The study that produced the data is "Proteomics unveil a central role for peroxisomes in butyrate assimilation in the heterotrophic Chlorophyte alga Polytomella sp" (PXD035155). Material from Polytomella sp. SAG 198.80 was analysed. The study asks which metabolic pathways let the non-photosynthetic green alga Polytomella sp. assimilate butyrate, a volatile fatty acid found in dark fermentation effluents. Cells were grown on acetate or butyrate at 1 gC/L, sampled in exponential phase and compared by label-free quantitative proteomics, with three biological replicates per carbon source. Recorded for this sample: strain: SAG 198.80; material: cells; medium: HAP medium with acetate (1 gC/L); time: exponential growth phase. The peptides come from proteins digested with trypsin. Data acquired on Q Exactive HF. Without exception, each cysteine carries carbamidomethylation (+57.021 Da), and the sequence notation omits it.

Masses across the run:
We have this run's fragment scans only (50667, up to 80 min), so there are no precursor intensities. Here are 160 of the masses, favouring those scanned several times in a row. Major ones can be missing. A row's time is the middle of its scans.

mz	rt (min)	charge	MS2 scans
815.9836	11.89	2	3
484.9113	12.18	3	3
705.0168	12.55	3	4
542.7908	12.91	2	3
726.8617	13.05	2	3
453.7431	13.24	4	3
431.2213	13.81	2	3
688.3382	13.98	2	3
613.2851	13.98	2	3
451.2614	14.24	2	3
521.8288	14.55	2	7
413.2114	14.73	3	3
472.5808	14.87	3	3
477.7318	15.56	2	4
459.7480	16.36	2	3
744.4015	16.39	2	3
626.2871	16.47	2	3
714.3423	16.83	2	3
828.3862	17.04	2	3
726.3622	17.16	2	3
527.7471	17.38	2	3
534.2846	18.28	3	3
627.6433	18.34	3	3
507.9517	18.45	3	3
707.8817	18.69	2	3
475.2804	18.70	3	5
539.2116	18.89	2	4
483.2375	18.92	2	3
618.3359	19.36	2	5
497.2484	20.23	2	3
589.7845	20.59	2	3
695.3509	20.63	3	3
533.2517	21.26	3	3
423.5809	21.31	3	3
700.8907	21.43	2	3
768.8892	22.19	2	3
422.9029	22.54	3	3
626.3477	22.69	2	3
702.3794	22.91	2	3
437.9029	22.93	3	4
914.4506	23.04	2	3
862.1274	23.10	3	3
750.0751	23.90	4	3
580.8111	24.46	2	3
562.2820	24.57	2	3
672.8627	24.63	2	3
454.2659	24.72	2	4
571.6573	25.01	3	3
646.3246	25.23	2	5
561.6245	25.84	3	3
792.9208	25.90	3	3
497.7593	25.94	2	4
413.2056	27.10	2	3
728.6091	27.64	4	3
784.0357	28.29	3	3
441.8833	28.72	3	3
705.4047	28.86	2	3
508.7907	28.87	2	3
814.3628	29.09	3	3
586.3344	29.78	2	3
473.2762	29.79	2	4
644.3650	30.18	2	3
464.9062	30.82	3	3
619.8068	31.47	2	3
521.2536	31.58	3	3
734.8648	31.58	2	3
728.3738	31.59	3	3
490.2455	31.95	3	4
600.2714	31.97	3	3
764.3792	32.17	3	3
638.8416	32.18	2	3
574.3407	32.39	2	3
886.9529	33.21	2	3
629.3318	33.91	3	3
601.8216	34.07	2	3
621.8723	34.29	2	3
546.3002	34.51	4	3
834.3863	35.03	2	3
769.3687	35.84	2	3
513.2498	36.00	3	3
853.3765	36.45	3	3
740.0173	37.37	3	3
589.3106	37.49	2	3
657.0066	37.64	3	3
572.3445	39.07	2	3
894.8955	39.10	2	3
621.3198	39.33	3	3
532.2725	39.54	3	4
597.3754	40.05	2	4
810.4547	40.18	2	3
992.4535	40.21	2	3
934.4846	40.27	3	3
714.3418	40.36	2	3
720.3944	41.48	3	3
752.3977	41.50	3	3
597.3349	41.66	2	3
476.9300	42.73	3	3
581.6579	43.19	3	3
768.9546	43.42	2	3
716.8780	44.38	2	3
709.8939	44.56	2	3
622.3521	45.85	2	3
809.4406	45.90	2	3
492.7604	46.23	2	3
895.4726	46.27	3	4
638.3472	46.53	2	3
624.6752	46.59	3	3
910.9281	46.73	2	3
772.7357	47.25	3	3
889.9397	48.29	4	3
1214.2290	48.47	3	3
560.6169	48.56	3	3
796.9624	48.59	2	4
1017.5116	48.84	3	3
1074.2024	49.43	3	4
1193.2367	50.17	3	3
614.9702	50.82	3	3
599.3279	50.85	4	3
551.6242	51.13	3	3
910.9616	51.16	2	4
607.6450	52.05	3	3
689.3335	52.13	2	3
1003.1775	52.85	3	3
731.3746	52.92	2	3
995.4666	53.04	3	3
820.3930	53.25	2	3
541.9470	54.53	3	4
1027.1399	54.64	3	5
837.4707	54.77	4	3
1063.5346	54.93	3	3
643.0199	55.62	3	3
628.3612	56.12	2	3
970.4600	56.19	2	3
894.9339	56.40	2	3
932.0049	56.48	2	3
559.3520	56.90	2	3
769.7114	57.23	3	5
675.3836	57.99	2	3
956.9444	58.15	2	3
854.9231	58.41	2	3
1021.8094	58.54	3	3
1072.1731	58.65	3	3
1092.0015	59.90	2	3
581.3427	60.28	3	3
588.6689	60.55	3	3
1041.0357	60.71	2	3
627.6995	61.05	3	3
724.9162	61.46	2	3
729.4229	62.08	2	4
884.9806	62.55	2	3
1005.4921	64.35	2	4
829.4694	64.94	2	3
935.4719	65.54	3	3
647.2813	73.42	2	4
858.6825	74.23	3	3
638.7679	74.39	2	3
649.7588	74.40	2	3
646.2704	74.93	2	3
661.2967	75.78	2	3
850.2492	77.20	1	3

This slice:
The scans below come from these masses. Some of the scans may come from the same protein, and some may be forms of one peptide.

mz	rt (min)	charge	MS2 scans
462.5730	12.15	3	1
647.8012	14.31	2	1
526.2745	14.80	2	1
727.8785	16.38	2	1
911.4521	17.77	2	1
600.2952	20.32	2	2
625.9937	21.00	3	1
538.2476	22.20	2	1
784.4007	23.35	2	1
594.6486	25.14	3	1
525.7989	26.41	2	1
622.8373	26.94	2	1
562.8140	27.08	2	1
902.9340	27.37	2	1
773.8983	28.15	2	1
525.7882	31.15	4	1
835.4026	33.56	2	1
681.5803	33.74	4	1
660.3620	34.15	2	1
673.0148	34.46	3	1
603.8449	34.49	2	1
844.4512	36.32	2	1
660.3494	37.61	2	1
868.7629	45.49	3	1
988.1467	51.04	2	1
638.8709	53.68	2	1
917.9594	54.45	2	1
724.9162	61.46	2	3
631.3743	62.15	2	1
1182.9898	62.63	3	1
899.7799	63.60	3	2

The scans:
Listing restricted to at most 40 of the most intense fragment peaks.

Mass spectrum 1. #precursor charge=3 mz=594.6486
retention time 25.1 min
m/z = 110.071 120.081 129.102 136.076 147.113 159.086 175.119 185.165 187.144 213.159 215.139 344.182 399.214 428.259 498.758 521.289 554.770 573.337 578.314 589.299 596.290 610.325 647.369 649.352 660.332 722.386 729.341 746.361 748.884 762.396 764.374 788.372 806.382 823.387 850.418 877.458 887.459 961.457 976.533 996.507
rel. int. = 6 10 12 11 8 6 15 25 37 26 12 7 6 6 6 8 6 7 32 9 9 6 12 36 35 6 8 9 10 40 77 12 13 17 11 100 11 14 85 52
Top candidate: TITLEVEPHDSISNVK
Est. probability: 0.90
Peak assignments: 110.07 (imm. H); 129.10 (y1-H2O); 147.11 (y1); 187.14 (a2); 215.14 (b2); 344.18 (TLE internal); 498.76 (y9^2); 554.77 (y10-NH3^2); 647.37 (y6); 762.40 (y7); 996.51 (y9)

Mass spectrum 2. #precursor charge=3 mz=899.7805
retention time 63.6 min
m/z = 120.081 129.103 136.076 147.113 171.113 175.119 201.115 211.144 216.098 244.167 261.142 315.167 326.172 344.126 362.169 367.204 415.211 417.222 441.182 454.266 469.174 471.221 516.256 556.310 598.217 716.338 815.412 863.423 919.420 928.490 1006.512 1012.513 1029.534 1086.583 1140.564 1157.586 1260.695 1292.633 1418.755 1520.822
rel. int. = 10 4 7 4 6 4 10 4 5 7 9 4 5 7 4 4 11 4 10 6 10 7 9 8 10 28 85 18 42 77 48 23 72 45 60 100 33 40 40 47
Top candidate: VAVNTAM(+15.99)TDPYTFLQTIVEATHMK
Est. probability: 0.90
Peak assignments: 120.08 (imm. F); 129.10 (y1-H2O); 136.08 (imm. Y); 147.11 (y1); 171.11 (b2); 216.10 (NT internal); 315.17 (VNT internal); 362.17 (PYT internal); 367.20 (b4-NH3); 415.21 (y3); 516.26 (y4); 556.31 (b6); 716.34 (y6); 815.41 (y7); 919.42 (b9); 928.49 (y8); 1012.51 (y9-NH3); 1029.53 (y9); 1140.56 (y10-NH3); 1157.59 (y10)

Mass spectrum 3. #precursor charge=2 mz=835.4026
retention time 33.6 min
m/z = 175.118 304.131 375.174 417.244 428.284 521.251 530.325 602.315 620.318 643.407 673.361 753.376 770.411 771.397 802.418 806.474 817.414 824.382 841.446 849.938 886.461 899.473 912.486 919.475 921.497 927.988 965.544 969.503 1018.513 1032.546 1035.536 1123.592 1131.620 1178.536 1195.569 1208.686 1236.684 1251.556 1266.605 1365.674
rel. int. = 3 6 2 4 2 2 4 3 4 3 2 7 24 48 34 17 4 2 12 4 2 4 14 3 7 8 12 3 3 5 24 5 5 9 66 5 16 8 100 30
Top candidate: VGM(+15.99)VACNDYLLLER selected as M+1
Est. probability: 0.99
Peak assignments: 175.12 (y1); 304.13 (b3); 417.24 (y3); 530.33 (y4); 643.41 (y5); 806.47 (y6); 921.50 (y7); 1018.51 (y8-NH3); 1035.54 (y8); 1178.54 (y9-NH3); 1195.57 (y9); 1266.61 (y10); 1365.67 (y11)

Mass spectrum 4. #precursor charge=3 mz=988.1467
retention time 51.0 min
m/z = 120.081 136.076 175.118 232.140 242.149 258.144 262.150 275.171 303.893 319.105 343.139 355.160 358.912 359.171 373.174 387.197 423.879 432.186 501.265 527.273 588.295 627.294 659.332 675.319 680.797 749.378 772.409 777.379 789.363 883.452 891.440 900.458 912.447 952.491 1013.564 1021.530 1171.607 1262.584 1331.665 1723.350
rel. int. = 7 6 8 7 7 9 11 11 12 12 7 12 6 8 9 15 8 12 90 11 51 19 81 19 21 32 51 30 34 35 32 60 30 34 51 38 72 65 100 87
Top candidate: VGTDIEDNKCSWLICSALQIASPEQK
Est. probability: 0.90
Peak assignments: 242.15 (LQ internal); 258.14 (b3); 275.17 (y2); 319.11 (CSA internal); 355.16 (b4-H2O); 373.17 (b4); 432.19 (ICSA internal); 501.27 (y4); 588.30 (y5); 659.33 (y6); 772.41 (y7); 883.45 (y8-NH3); 1013.56 (y9); 1331.67 (y12)

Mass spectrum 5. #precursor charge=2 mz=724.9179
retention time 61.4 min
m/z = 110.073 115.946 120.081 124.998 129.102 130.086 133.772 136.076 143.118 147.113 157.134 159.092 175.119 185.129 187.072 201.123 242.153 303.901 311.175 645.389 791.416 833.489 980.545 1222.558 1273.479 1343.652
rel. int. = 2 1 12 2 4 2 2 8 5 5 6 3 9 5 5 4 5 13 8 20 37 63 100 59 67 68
Top candidate: ALGNLFPTLFLSR
Est. probability: 0.90
Peak assignments: 120.08 (imm. F); 157.13 (a2); 175.12 (y1); 185.13 (b2); 242.15 (b3); 833.49 (y7); 980.55 (y8)

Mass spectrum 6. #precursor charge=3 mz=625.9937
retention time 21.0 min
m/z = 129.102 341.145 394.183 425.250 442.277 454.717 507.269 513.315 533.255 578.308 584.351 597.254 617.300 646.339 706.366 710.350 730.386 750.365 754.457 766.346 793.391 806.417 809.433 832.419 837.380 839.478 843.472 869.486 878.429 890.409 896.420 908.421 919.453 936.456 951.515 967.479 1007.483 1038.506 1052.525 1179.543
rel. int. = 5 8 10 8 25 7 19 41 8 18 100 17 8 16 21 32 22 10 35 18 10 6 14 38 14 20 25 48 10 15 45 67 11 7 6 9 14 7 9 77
Top candidate: AAGGHIAQSDVDGIAAGPLR
Est. probability: 0.99
Peak assignments: 394.18 (b5); 425.25 (y4-NH3); 442.28 (y4); 454.72 (b10^2); 507.27 (b6); 513.32 (y5); 578.31 (b7); 584.35 (y6); 706.37 (b8); 754.46 (y8); 793.39 (b9); 869.49 (y9); 890.41 (b10-H2O); 908.42 (b10); 951.52 (y10-NH3); 1007.48 (b11); 1179.54 (b13)

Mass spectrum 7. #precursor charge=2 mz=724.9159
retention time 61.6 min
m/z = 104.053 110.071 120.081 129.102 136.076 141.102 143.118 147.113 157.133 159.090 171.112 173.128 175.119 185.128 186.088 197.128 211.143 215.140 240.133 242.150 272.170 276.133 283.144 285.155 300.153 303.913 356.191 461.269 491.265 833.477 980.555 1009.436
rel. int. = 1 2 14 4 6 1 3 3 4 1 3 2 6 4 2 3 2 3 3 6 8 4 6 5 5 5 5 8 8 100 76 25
Same precursor as scan 5 and at about the same time. Recurring here: scan 5's b2, b3, y1, y7 and y8.
Top candidate: ALGNLFPTLFLSR
Est. probability: 0.98
Peak assignments: 120.08 (imm. F); 143.12 (LG-CO internal); 157.13 (a2); 171.11 (LG internal); 175.12 (y1); 185.13 (b2); 197.13 (TL-H2O internal); 215.14 (TL internal); 242.15 (b3); 285.16 (LGN internal); 356.19 (b4); 833.48 (y7); 980.56 (y8)

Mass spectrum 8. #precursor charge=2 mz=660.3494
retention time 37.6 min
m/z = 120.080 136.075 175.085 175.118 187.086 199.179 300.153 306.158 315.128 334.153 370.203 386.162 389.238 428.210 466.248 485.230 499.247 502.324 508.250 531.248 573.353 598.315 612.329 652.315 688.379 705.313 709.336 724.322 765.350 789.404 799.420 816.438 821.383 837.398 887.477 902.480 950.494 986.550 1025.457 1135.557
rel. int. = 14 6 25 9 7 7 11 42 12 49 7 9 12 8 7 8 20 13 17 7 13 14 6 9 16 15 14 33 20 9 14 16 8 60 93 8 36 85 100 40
Top candidate: FWVAQDALIEK
Est. probability: 0.99
Peak assignments: 120.08 (imm. F); 300.15 (DAL internal); 306.16 (a2); 315.13 (AQD internal); 334.15 (b2); 386.16 (AQDA internal); 389.24 (y3); 428.21 (QDAL internal); 502.32 (y4); 573.35 (y5); 688.38 (y6); 799.42 (y7-NH3); 816.44 (y7); 887.48 (y8); 986.55 (y9)

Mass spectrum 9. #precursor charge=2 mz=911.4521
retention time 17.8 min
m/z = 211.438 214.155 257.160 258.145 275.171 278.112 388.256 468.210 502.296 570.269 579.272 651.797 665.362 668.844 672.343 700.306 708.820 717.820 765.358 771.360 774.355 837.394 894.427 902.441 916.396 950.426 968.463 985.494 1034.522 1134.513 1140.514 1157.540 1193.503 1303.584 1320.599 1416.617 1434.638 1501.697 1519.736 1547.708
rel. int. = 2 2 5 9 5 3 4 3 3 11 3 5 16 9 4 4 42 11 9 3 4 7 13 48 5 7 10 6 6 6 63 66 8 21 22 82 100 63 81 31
Top candidate: QLEDERTLGDYNIQK
Est. probability: 0.99
Peak assignments: 214.16 (a2); 257.16 (y2-H2O); 258.15 (y2-NH3); 275.17 (y2); 278.11 (YN internal); 388.26 (y3); 468.21 (b4-H2O); 502.30 (y4); 570.27 (b10-H2O^2); 579.27 (b10^2); 651.80 (b11-H2O^2); 665.36 (y5); 668.84 (y11^2); 708.82 (b12-H2O^2); 717.82 (b12^2); 765.36 (b13-H2O^2); 771.36 (b6); 774.36 (b13^2); 837.39 (y7); 902.44 (precursor-H2O^2); 968.46 (b8-NH3); 985.49 (b8); 1034.52 (y9-NH3); 1140.51 (b10-NH3); 1157.54 (b10); 1303.58 (b11-NH3); 1320.60 (b11); 1416.62 (b12-H2O); 1434.64 (b12); 1519.74 (a13); 1547.71 (b13)

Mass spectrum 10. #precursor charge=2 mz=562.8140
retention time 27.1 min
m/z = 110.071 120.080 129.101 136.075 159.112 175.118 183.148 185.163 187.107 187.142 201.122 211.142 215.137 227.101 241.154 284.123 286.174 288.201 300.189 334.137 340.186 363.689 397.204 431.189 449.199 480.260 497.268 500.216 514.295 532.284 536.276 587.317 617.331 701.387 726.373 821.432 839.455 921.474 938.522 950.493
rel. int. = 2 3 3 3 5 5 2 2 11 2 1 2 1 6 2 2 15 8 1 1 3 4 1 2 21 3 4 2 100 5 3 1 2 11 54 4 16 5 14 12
Top candidate: SVVIPDPEIR
Est. probability: 0.99
Peak assignments: 159.11 (a2); 175.12 (y1); 183.15 (IP-CO internal); 187.11 (b2); 211.14 (IP internal); 227.10 (PE internal); 286.17 (b3); 288.20 (y2); 340.19 (PEI internal); 363.69 (y6^2); 497.27 (y4-NH3); 514.30 (y4); 726.37 (y6); 839.46 (y7); 938.52 (y8)

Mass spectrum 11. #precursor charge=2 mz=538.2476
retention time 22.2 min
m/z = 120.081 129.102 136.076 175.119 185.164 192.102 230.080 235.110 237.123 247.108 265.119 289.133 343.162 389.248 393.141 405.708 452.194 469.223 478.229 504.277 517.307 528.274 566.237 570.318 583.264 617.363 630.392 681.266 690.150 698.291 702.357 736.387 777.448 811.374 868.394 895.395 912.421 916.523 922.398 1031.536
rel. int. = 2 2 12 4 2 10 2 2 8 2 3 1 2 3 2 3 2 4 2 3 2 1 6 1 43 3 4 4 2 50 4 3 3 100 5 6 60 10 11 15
Top candidate: YTLDNYMR
Est. probability: 0.99
Peak assignments: 136.08 (imm. Y); 175.12 (y1); 237.12 (a2); 247.11 (b2-H2O); 265.12 (b2); 289.13 (y2-NH3); 343.16 (LDN internal); 393.14 (DNY internal); 452.19 (y3-NH3); 469.22 (y3); 566.24 (y4-NH3); 583.26 (y4); 681.27 (y5-NH3); 698.29 (y5); 811.37 (y6); 895.40 (y7-NH3); 912.42 (y7)

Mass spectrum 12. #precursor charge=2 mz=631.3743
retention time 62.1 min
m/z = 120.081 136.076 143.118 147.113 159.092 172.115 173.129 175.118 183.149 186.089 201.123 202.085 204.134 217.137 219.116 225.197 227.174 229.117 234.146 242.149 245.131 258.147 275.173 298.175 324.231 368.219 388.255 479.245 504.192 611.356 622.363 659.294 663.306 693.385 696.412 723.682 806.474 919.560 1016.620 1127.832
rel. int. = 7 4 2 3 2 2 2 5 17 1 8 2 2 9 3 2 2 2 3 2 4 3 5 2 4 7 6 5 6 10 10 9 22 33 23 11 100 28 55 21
Top candidate: MLPILASFLQK selected as M+1
Est. probability: 0.99
Peak assignments: 120.08 (imm. F); 147.11 (y1); 217.14 (a2); 227.17 (IL internal); 242.15 (LQ internal); 245.13 (b2); 258.15 (y2-NH3); 275.17 (y2); 388.26 (y3); 622.36 (y5); 693.39 (y6); 806.47 (y7); 919.56 (y8); 1016.62 (y9)

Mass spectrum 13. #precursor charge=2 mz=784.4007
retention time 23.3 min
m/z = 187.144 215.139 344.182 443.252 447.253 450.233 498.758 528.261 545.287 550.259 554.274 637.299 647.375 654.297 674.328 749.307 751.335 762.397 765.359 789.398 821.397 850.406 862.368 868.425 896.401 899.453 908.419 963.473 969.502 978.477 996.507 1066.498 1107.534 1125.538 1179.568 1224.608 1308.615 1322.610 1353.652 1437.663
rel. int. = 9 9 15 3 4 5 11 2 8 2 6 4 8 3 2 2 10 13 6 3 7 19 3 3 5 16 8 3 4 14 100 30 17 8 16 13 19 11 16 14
Against scan 1, this peptide measures about 214.14 Da lighter. Shared peaks include that scan's b2, y6, y7, y9 and y9^2.
Top candidate: TLEVEPHDSISNVK
Est. probability: 0.99
Peak assignments: 187.14 (a2); 215.14 (b2); 344.18 (b3); 443.25 (b4); 447.25 (y4); 450.23 (y8^2); 498.76 (y9^2); 550.26 (PHDSI internal); 554.27 (b5-H2O); 647.38 (y6); 762.40 (y7); 899.45 (y8); 996.51 (y9); 1107.53 (y10-H2O); 1125.54 (y10); 1224.61 (y11); 1322.61 (b12); 1353.65 (y12)

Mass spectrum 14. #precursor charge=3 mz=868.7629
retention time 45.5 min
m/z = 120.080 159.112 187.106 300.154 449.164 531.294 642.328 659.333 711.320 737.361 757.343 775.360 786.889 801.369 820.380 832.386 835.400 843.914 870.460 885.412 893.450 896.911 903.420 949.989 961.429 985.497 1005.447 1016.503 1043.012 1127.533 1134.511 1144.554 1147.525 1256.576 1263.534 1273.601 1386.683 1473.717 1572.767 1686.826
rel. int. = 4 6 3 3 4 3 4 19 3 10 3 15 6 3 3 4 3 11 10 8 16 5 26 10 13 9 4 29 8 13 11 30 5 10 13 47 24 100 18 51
Top candidate: SVFGEDALVNVSLEQLQDENNKR
Est. probability: 0.99
Peak assignments: 120.08 (imm. F); 159.11 (a2); 187.11 (b2); 300.15 (DAL internal); 449.16 (FGED internal); 531.29 (y4); 642.33 (y5-H2O); 737.36 (y12^2); 757.34 (y6-H2O); 775.36 (y6); 786.89 (y13^2); 801.37 (b8-H2O); 835.40 (y14-NH3^2); 843.91 (y14^2); 885.41 (y7-H2O); 893.45 (y15^2); 903.42 (y7); 949.99 (y16^2); 1016.50 (y8); 1043.01 (y18^2); 1127.53 (y9-NH3); 1144.55 (y9); 1256.58 (y10-NH3); 1273.60 (y10); 1386.68 (y11); 1473.72 (y12); 1572.77 (y13); 1686.83 (y14)

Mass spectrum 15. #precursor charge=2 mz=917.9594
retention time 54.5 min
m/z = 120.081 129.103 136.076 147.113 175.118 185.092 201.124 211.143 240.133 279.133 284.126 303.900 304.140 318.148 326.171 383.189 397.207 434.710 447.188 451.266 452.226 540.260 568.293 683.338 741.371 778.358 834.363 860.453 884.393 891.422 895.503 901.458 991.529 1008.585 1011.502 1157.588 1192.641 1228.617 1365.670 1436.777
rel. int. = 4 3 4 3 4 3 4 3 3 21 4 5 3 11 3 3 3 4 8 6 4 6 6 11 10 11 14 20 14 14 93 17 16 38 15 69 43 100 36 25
Top candidate: DPSGLHAFDFPLSYLR
Est. probability: 0.90
Peak assignments: 120.08 (imm. F); 136.08 (imm. Y); 175.12 (y1); 185.09 (a2); 201.12 (LS internal); 211.14 (PL internal); 451.27 (y3); 683.34 (y11^2); 860.45 (y15^2); 895.50 (y7); 1157.59 (y9); 1228.62 (y10); 1365.67 (y11)

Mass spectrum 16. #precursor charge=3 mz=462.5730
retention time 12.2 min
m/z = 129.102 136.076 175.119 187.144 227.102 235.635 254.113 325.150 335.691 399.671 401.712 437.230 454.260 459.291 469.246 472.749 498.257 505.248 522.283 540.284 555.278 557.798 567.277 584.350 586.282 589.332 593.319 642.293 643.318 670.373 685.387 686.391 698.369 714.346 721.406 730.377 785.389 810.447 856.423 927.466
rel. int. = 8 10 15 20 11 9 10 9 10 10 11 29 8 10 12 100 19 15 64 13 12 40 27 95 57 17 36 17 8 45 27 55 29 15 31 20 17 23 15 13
Top candidate: EAAAVAAAAEAERR
Est. probability: 0.99
Peak assignments: 175.12 (y1); 254.11 (b3-H2O); 325.15 (b4-H2O); 401.71 (y7^2); 437.23 (y8^2); 472.75 (y9^2); 522.28 (y10^2); 557.80 (y11^2); 593.32 (y12^2); 643.32 (y5-NH3); 714.35 (y6-NH3); 785.39 (y7-NH3); 856.42 (y8-NH3); 927.47 (y9-NH3)
Another precursor seems to contribute: FRGHSIPELQAK/3 at m/z 461.59, with 459.29 (y4); 498.26 (b4); 685.39 (y6); 698.37 (b6)

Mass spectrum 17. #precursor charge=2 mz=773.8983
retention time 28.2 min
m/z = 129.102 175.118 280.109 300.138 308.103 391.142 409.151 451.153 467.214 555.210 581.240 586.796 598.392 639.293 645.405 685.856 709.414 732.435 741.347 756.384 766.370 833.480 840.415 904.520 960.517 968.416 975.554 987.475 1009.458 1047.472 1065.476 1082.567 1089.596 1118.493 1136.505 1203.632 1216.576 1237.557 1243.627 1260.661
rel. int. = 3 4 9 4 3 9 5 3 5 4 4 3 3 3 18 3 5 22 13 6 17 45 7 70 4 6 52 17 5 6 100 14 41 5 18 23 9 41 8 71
Top candidate: SAQGNNAATSPLLFR
Est. probability: 0.99
Peak assignments: 175.12 (y1); 555.21 (b6-NH3); 645.41 (y5); 685.86 (y13-H2O^2); 732.44 (y6); 833.48 (y7); 904.52 (y8); 975.55 (y9); 1089.60 (y10); 1203.63 (y11); 1243.63 (y12-NH3); 1260.66 (y12)

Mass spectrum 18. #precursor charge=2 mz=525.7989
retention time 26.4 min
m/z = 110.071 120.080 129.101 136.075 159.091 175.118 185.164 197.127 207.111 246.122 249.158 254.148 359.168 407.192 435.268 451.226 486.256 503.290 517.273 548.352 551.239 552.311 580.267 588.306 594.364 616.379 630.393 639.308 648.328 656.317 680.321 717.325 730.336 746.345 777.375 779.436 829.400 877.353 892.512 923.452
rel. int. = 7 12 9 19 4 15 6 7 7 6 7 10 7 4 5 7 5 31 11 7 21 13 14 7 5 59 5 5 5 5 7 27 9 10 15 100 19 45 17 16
Top candidate: GTLYLTNIR
Est. probability: 0.99
Peak assignments: 136.08 (imm. Y); 175.12 (y1); 254.15 (b3-H2O); 503.29 (y4); 616.38 (y5); 779.44 (y6); 892.51 (y7)

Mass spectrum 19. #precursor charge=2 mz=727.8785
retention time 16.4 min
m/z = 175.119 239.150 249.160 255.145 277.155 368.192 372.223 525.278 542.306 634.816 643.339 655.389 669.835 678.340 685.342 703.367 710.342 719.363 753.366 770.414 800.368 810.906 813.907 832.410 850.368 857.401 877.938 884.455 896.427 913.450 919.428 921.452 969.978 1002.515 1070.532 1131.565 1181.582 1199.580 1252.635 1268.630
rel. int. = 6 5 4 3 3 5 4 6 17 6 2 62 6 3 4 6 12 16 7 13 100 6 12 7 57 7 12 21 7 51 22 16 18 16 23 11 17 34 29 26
Top candidate: VREWNDLPQAAR
Est. probability: 0.99
Peak assignments: 175.12 (y1); 239.15 (b2-NH3); 368.19 (b3-NH3); 525.28 (y5-NH3); 542.31 (y5); 655.39 (y6); 669.84 (y11-NH3^2); 678.34 (y11^2); 685.34 (b5); 719.36 (precursor-NH3^2); 770.41 (y7); 800.37 (b6); 884.46 (y8); 896.43 (b7-NH3); 913.45 (b7); 1070.53 (y9); 1181.58 (y10-H2O); 1199.58 (y10)

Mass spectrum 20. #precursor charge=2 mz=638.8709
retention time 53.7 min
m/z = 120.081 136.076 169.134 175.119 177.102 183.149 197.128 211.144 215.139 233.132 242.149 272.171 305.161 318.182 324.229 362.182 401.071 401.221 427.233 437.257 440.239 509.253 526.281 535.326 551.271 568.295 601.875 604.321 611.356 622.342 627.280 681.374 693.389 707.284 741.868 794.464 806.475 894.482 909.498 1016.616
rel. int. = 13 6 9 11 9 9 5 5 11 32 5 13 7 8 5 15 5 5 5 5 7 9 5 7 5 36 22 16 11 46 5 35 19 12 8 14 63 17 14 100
Top candidate: M(+15.99)LPILASFLQK
Est. probability: 0.90
Peak assignments: 120.08 (imm. F); 197.13 (b2-CH4SO); 233.13 (a2); 324.23 (LPI internal); 535.33 (y4); 693.39 (y6); 806.48 (y7); 1016.62 (y9)
Another precursor seems to contribute: ELGFDSLWVHSGYFDIIQQHR/4 at m/z 637.56, with 175.12 (y1); 440.24 (y3); 568.30 (y4); 681.37 (y5); 794.46 (y6)

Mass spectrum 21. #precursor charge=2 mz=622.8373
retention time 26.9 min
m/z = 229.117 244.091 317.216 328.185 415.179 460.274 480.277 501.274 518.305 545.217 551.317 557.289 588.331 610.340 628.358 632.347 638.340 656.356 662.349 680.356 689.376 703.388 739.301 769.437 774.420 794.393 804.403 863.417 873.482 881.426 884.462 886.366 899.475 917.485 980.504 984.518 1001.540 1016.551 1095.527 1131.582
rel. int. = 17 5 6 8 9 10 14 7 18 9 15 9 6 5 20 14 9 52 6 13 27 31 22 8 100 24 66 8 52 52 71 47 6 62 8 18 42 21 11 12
Top candidate: LDVLDTQAEIK
Est. probability: 0.99
Peak assignments: 229.12 (b2); 328.19 (b3); 460.27 (y4); 557.29 (y10-H2O^2); 588.33 (y5); 689.38 (y6); 804.40 (y7); 899.48 (y8-H2O); 917.49 (y8); 1016.55 (y9); 1131.58 (y10)
Another precursor seems to contribute: LEQVAANPFVR/2 at m/z 622.34, with 518.31 (y4); 632.35 (y5); 703.39 (y6); 774.42 (y7); 873.48 (y8); 1001.54 (y9)

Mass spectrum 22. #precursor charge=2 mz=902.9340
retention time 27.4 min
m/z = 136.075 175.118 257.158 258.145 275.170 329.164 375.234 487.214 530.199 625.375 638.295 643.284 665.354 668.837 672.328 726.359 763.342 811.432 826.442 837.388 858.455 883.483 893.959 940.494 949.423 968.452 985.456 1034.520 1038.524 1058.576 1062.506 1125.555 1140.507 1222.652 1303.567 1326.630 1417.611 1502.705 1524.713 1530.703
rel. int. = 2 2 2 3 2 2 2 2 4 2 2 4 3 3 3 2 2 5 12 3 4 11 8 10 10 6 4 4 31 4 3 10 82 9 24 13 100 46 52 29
Against scan 9, the neutral mass is about 17.04 Da lighter. Recurring here: scan 9's y2, y5, y7 and y11^2. Moved by the same mass: that scan's b8 to 968.45, b10 to 1140.51, b11 to 1303.57, b12 to 1417.61, b13 to 1530.70.
Top candidate: (-17.03)-QLEDERTLGDYNIQK
Est. probability: 0.99
Peak assignments: 136.08 (imm. Y); 257.16 (y2-H2O); 258.15 (y2-NH3); 275.17 (y2); 643.28 (b11-H2O^2); 665.35 (y5); 668.84 (y11^2); 726.36 (y12^2); 763.34 (y6-NH3); 837.39 (y7); 968.45 (b8); 1034.52 (y9-NH3); 1140.51 (b10); 1303.57 (b11); 1417.61 (b12); 1502.71 (a13); 1530.70 (b13)
Another precursor seems to contribute: WAAGSGAYGEDLPTSNSPDSNHLSIR/3 at m/z 901.41, with 175.12 (y1); 375.23 (y3); 625.38 (y5); 826.44 (y7); 1038.52 (y9); 1125.56 (y10); 1326.63 (y12)

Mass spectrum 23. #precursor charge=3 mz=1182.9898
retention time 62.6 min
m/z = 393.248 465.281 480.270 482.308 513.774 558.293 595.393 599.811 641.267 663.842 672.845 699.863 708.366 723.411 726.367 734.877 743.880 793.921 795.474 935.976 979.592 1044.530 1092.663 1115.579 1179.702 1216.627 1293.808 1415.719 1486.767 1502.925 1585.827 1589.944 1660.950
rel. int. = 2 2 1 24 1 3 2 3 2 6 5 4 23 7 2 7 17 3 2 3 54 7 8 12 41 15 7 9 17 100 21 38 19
Top candidate: RPAVLADGTYATQAAVAETASPLLSLPSSLIPPIR
Est. probability: 0.90
Peak assignments: 465.28 (y4-NH3); 482.31 (y4); 513.77 (b10-H2O^2); 558.29 (b11^2); 595.39 (y5); 599.81 (b12-H2O^2); 663.84 (b13-H2O^2); 672.85 (b13^2); 708.37 (b14^2); 723.41 (b7); 734.88 (b15-H2O^2); 743.88 (b15^2); 795.47 (y15^2); 979.59 (y9); 1044.53 (b10); 1092.66 (y10); 1115.58 (b11); 1179.70 (y11); 1216.63 (b12); 1415.72 (b14); 1486.77 (b15); 1502.93 (y14); 1585.83 (b16); 1589.94 (y15)

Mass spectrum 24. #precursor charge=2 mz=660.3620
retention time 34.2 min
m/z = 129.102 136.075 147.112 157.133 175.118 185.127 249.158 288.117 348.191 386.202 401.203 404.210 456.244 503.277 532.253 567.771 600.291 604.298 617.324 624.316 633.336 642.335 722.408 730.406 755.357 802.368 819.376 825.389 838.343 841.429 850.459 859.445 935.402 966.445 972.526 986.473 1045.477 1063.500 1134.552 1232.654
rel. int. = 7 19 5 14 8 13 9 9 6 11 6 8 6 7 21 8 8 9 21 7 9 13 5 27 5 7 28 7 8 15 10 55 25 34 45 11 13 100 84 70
Top candidate: ALYLELNVEQK
Est. probability: 0.99
Peak assignments: 129.10 (y1-H2O); 136.08 (imm. Y); 147.11 (y1); 157.13 (a2); 185.13 (b2); 348.19 (b3); 386.20 (y3-H2O); 404.21 (y3); 456.24 (ELNV internal); 503.28 (y4); 600.29 (y5-NH3); 617.32 (y5); 730.41 (y6); 841.43 (y7-H2O); 859.45 (y7); 972.53 (y8)

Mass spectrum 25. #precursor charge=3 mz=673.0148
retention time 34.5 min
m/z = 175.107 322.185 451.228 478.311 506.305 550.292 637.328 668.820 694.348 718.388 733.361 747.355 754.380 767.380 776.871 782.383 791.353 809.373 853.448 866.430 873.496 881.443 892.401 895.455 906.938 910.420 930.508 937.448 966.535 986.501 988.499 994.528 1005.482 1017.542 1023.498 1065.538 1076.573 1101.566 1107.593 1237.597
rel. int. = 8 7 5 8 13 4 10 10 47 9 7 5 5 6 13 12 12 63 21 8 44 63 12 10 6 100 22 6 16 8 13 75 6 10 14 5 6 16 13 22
Top candidate: VLVGHPDYIITN(+0.98)GSVEFR
Est. probability: 0.99
Peak assignments: 322.19 (y2); 451.23 (y3); 478.31 (a5); 506.31 (b5); 550.29 (y4); 637.33 (y5); 694.35 (y6); 718.39 (b7); 747.36 (y13-H2O^2); 791.35 (y7-H2O); 809.37 (y7); 853.45 (a8); 881.44 (b8); 892.40 (y8-H2O); 910.42 (y8); 966.54 (a9); 994.53 (b9); 1005.48 (y9-H2O); 1023.50 (y9)

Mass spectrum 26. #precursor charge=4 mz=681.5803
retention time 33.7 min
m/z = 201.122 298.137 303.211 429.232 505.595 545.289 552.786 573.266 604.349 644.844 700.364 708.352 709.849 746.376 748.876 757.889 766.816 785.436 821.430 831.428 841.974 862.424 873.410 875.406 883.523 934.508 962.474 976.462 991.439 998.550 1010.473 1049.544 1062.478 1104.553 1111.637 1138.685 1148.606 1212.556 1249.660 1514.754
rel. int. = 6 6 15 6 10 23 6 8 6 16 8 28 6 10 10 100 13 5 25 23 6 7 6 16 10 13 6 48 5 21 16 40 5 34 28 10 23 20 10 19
Top candidate: M(+15.99)AALTSLGDDAFPEALKTEQEADKR
Est. probability: 0.90
Peak assignments: 201.12 (SL internal); 298.14 (PEA internal); 303.21 (y2); 505.60 (y13^3); 552.79 (y9^2); 573.27 (b6-H2O); 644.84 (y11^2); 700.36 (y12-H2O^2); 746.38 (y6); 748.88 (y13-H2O^2); 757.89 (y13^2); 831.43 (y14^2); 875.41 (y7); 976.46 (y8); 991.44 (b10); 1010.47 (y18^2); 1062.48 (b11); 1104.55 (y9); 1514.75 (y13)

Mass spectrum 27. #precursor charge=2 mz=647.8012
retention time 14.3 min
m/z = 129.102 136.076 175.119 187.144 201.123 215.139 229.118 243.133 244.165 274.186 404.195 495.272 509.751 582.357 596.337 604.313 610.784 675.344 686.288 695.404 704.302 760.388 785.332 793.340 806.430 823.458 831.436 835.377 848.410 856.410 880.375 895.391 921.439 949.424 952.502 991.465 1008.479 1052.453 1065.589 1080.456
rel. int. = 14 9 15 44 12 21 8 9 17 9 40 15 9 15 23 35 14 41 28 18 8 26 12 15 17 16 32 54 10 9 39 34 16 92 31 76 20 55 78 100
Top candidate: MAVCATINEQR selected as M+2
Est. probability: 0.75
Peak assignments: 175.12 (y1); 760.39 (y6); 831.44 (y7); 991.47 (y8)

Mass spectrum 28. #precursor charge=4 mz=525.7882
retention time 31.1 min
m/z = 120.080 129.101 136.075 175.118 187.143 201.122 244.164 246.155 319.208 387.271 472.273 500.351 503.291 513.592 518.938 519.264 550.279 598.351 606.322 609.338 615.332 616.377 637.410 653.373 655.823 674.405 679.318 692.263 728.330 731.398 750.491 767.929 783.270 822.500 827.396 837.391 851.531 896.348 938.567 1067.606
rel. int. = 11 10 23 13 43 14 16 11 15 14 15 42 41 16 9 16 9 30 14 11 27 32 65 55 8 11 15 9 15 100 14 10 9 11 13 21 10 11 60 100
Top candidate: TLGDYNIQKESTIHLVLR
Est. probability: 0.99
Peak assignments: 136.08 (imm. Y); 175.12 (y1); 187.14 (a2); 244.16 (a3); 319.21 (y5^2); 387.27 (y3); 500.35 (y4); 598.35 (y10^2); 637.41 (y5); 653.37 (y11-H2O^2); 750.49 (y6); 851.53 (y7); 938.57 (y8); 1067.61 (y9)

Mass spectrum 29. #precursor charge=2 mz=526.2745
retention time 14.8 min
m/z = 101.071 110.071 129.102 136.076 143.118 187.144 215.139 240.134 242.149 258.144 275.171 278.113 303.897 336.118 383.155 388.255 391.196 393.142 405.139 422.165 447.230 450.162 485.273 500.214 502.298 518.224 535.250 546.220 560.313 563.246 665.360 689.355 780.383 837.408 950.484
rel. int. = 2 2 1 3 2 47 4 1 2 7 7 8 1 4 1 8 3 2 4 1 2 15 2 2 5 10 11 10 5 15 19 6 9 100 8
Against scan 9, the neutral mass is about 770.36 Da lighter. Shared peaks include scan 9's y2, y3, y4, y5 and y7. Shifted by that mass: scan 9's b8 to 215.14 (b2 here).
Top candidate: TLGDYNIQK
Est. probability: 0.99
Peak assignments: 101.07 (imm. Q); 129.10 (y1-H2O); 136.08 (imm. Y); 187.14 (a2); 215.14 (b2); 242.15 (IQ internal); 258.14 (y2-NH3); 275.17 (y2); 278.11 (YN internal); 336.12 (GDY internal); 388.26 (y3); 391.20 (YNI internal); 393.14 (DYN internal); 450.16 (GDYN internal); 485.27 (y4-NH3); 502.30 (y4); 665.36 (y5); 780.38 (y6); 837.41 (y7); 950.48 (y8)

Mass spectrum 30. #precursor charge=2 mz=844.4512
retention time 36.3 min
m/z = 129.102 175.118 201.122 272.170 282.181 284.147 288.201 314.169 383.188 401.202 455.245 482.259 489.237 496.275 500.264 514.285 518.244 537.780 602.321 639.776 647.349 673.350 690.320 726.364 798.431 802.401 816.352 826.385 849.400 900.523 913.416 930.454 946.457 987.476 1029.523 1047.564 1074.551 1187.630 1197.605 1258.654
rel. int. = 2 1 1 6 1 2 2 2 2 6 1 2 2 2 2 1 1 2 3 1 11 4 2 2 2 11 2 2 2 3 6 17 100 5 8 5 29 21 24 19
Top candidate: no reliable match

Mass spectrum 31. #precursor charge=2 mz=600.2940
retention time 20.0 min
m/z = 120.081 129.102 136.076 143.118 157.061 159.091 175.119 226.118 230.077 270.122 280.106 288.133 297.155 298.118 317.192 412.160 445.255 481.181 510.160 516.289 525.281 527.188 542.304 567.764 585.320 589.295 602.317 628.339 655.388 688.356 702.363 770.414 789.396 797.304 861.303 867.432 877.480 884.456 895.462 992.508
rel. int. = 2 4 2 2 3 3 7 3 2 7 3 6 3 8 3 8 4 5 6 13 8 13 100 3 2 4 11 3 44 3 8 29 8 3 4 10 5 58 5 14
Against scan 19, the neutral mass is about 255.17 Da lighter. Recurring here: that scan's y1, y5, y6, y7 and y8.
Top candidate: EWNDLPQAAR
Est. probability: 0.99
Peak assignments: 159.09 (imm. W); 175.12 (y1); 226.12 (PQ internal); 230.08 (ND internal); 288.13 (a2); 297.16 (PQA internal); 298.12 (b2-H2O); 317.19 (y3); 412.16 (b3-H2O); 445.26 (y4); 525.28 (y5-NH3); 527.19 (b4-H2O); 542.30 (y5); 655.39 (y6); 770.41 (y7); 867.43 (y8-NH3); 884.46 (y8)
Another precursor seems to contribute: HETSSM(+15.99)GDFSWGVANR/3 at m/z 599.59, with 516.29 (y5); 702.36 (y6); 789.40 (y7); 861.30 (b8)

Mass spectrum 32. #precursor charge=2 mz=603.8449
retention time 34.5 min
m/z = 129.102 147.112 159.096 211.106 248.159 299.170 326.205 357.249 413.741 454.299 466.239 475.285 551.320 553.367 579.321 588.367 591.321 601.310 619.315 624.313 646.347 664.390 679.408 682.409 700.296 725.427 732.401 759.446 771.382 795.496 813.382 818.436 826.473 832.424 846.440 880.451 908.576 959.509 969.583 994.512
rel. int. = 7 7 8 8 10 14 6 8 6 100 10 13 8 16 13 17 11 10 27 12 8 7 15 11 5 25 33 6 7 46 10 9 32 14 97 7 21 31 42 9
Top candidate: IN(-17.03)GLTHLNITK
Est. probability: 0.70
Peak assignments: 129.10 (y1-H2O); 147.11 (y1); 211.11 (b2); 248.16 (y2); 413.74 (y7^2); 466.24 (THLN internal); 475.29 (y4); 588.37 (y5); 591.32 (a6); 601.31 (b6-H2O); 619.32 (b6); 725.43 (y6); 732.40 (b7); 826.47 (y7); 846.44 (b8)

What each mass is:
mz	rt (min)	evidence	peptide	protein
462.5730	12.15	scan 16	EAAAVAAAAEAERR	PPM-type phosphatase domain-containing protein (A0A7S0VLJ0)
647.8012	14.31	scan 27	MAVCATINEQR selected as M+2 (uncertain)	PPM-type phosphatase domain-containing protein (A0A7S0VLJ0), if the peptide is right
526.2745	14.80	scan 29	TLGDYNIQK	Ubiquitin-like domain-containing protein (A0A7S0UQE0)
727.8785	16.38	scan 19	VREWNDLPQAAR	Adenylosuccinate synthetase (A6XGV9)
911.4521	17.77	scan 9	QLEDERTLGDYNIQK	Ubiquitin-like domain-containing protein (A0A7S0UQE0)
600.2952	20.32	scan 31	EWNDLPQAAR	Adenylosuccinate synthetase (A6XGV9)
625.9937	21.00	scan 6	AAGGHIAQSDVDGIAAGPLR	PPM-type phosphatase domain-containing protein (A0A7S0VLJ0)
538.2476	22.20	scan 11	YTLDNYMR	Farnesyl diphosphate synthase (A0A7S0UVJ1)
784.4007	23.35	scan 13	TLEVEPHDSISNVK	Ubiquitin-like domain-containing protein (A0A7S0UQE0)
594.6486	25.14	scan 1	TITLEVEPHDSISNVK	Ubiquitin-like domain-containing protein (A0A7S0UQE0)
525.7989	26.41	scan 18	GTLYLTNIR	GRAM domain-containing protein (A0A7S0YDN0)
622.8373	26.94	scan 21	LDVLDTQAEIK	Adenylosuccinate synthetase (A6XGV9)
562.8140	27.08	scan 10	SVVIPDPEIR	PPM-type phosphatase domain-containing protein (A0A7S0VLJ0)
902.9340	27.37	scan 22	(-17.03)-QLEDERTLGDYNIQK	Ubiquitin-like domain-containing protein (A0A7S0UQE0)
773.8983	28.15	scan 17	SAQGNNAATSPLLFR	PPM-type phosphatase domain-containing protein (A0A7S0VLJ0)
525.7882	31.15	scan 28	TLGDYNIQKESTIHLVLR	Ubiquitin-like domain-containing protein (A0A7S0UQE0)
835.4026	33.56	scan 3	VGM(+15.99)VACNDYLLLER selected as M+1	Farnesyl diphosphate synthase (A0A7S0UVJ1)
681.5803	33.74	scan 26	M(+15.99)AALTSLGDDAFPEALKTEQEADKR	PPM-type phosphatase domain-containing protein (A0A7S0VLJ0)
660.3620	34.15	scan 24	ALYLELNVEQK	Farnesyl diphosphate synthase (A0A7S0UVJ1)
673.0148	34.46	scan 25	VLVGHPDYIITN(+0.98)GSVEFR	ABC superfamily ATPase (A6XGR7)
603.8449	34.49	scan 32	IN(-17.03)GLTHLNITK (uncertain)	Adenylosuccinate synthetase (A6XGV9), if the peptide is right
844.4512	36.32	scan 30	unknown	-
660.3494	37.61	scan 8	FWVAQDALIEK	PPM-type phosphatase domain-containing protein (A0A7S0VLJ0)
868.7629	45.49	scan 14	SVFGEDALVNVSLEQLQDENNKR	Coatomer subunit beta (A0A7S0VMM7)
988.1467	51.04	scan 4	VGTDIEDNKCSWLICSALQIASPEQK	Farnesyl diphosphate synthase (A0A7S0UVJ1)
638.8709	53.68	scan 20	M(+15.99)LPILASFLQK	PPM-type phosphatase domain-containing protein (A0A7S0VLJ0)
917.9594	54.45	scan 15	DPSGLHAFDFPLSYLR	GRAM domain-containing protein (A0A7S0YDN0)
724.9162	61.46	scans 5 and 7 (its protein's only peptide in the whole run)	ALGNLFPTLFLSR	Uncharacterized protein (A0A7S0YPX2) (rests on one peptide)
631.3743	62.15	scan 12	MLPILASFLQK selected as M+1	PPM-type phosphatase domain-containing protein (A0A7S0VLJ0)
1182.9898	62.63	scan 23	RPAVLADGTYATQAAVAETASPLLSLPSSLIPPIR	Coatomer subunit beta (A0A7S0VMM7)
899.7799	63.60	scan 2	VAVNTAM(+15.99)TDPYTFLQTIVEATHMK	Coatomer subunit beta (A0A7S0VMM7)

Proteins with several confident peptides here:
- Scans 1, 9, 13, 22, 28 and 29: 5 peptides of Ubiquitin-like domain-containing protein (PPAR00522_LOCUS5464, A0A7S0UQE0, Polytomella parva). These scans cover residues 12-27 and 49-72 of its 128 residues.
- Scans 2, 14 and 23: 3 peptides of Coatomer subunit beta (PPAR00522_LOCUS18182, A0A7S0VMM7, Polytomella parva). These scans cover residues 23-57, 522-545 and 568-590 of its 634 residues.
- Scans 3, 4, 11 and 24: 4 peptides of Farnesyl diphosphate synthase (PPAR00522_LOCUS9153, A0A7S0UVJ1, Polytomella parva). These scans cover residues 125-138, 189-196, 259-284 and 304-314 of its 353 residues.
- Scans 6, 8, 10, 12, 16, 17, 20 and 26: 7 peptides of PPM-type phosphatase domain-containing protein (PPAR00522_LOCUS18656, A0A7S0VLJ0, Polytomella parva). These scans cover residues 111-121, 128-163, 239-258, 277-286, 415-429 and 450-463 of its 496 residues. Scan 27 may belong here too.
- Scans 15 and 18: 2 peptides of GRAM domain-containing protein (PPAR00522_LOCUS7185, A0A7S0YDN0, Polytomella parva). These scans cover residues 50-58 and 67-82 of its 159 residues.
- Scans 19, 21 and 31: 3 peptides of Adenylosuccinate synthetase (A6XGV9, Polytomella parva). These scans cover residues 21-31 and 74-85 of its 119 residues. Scan 32 may belong here too.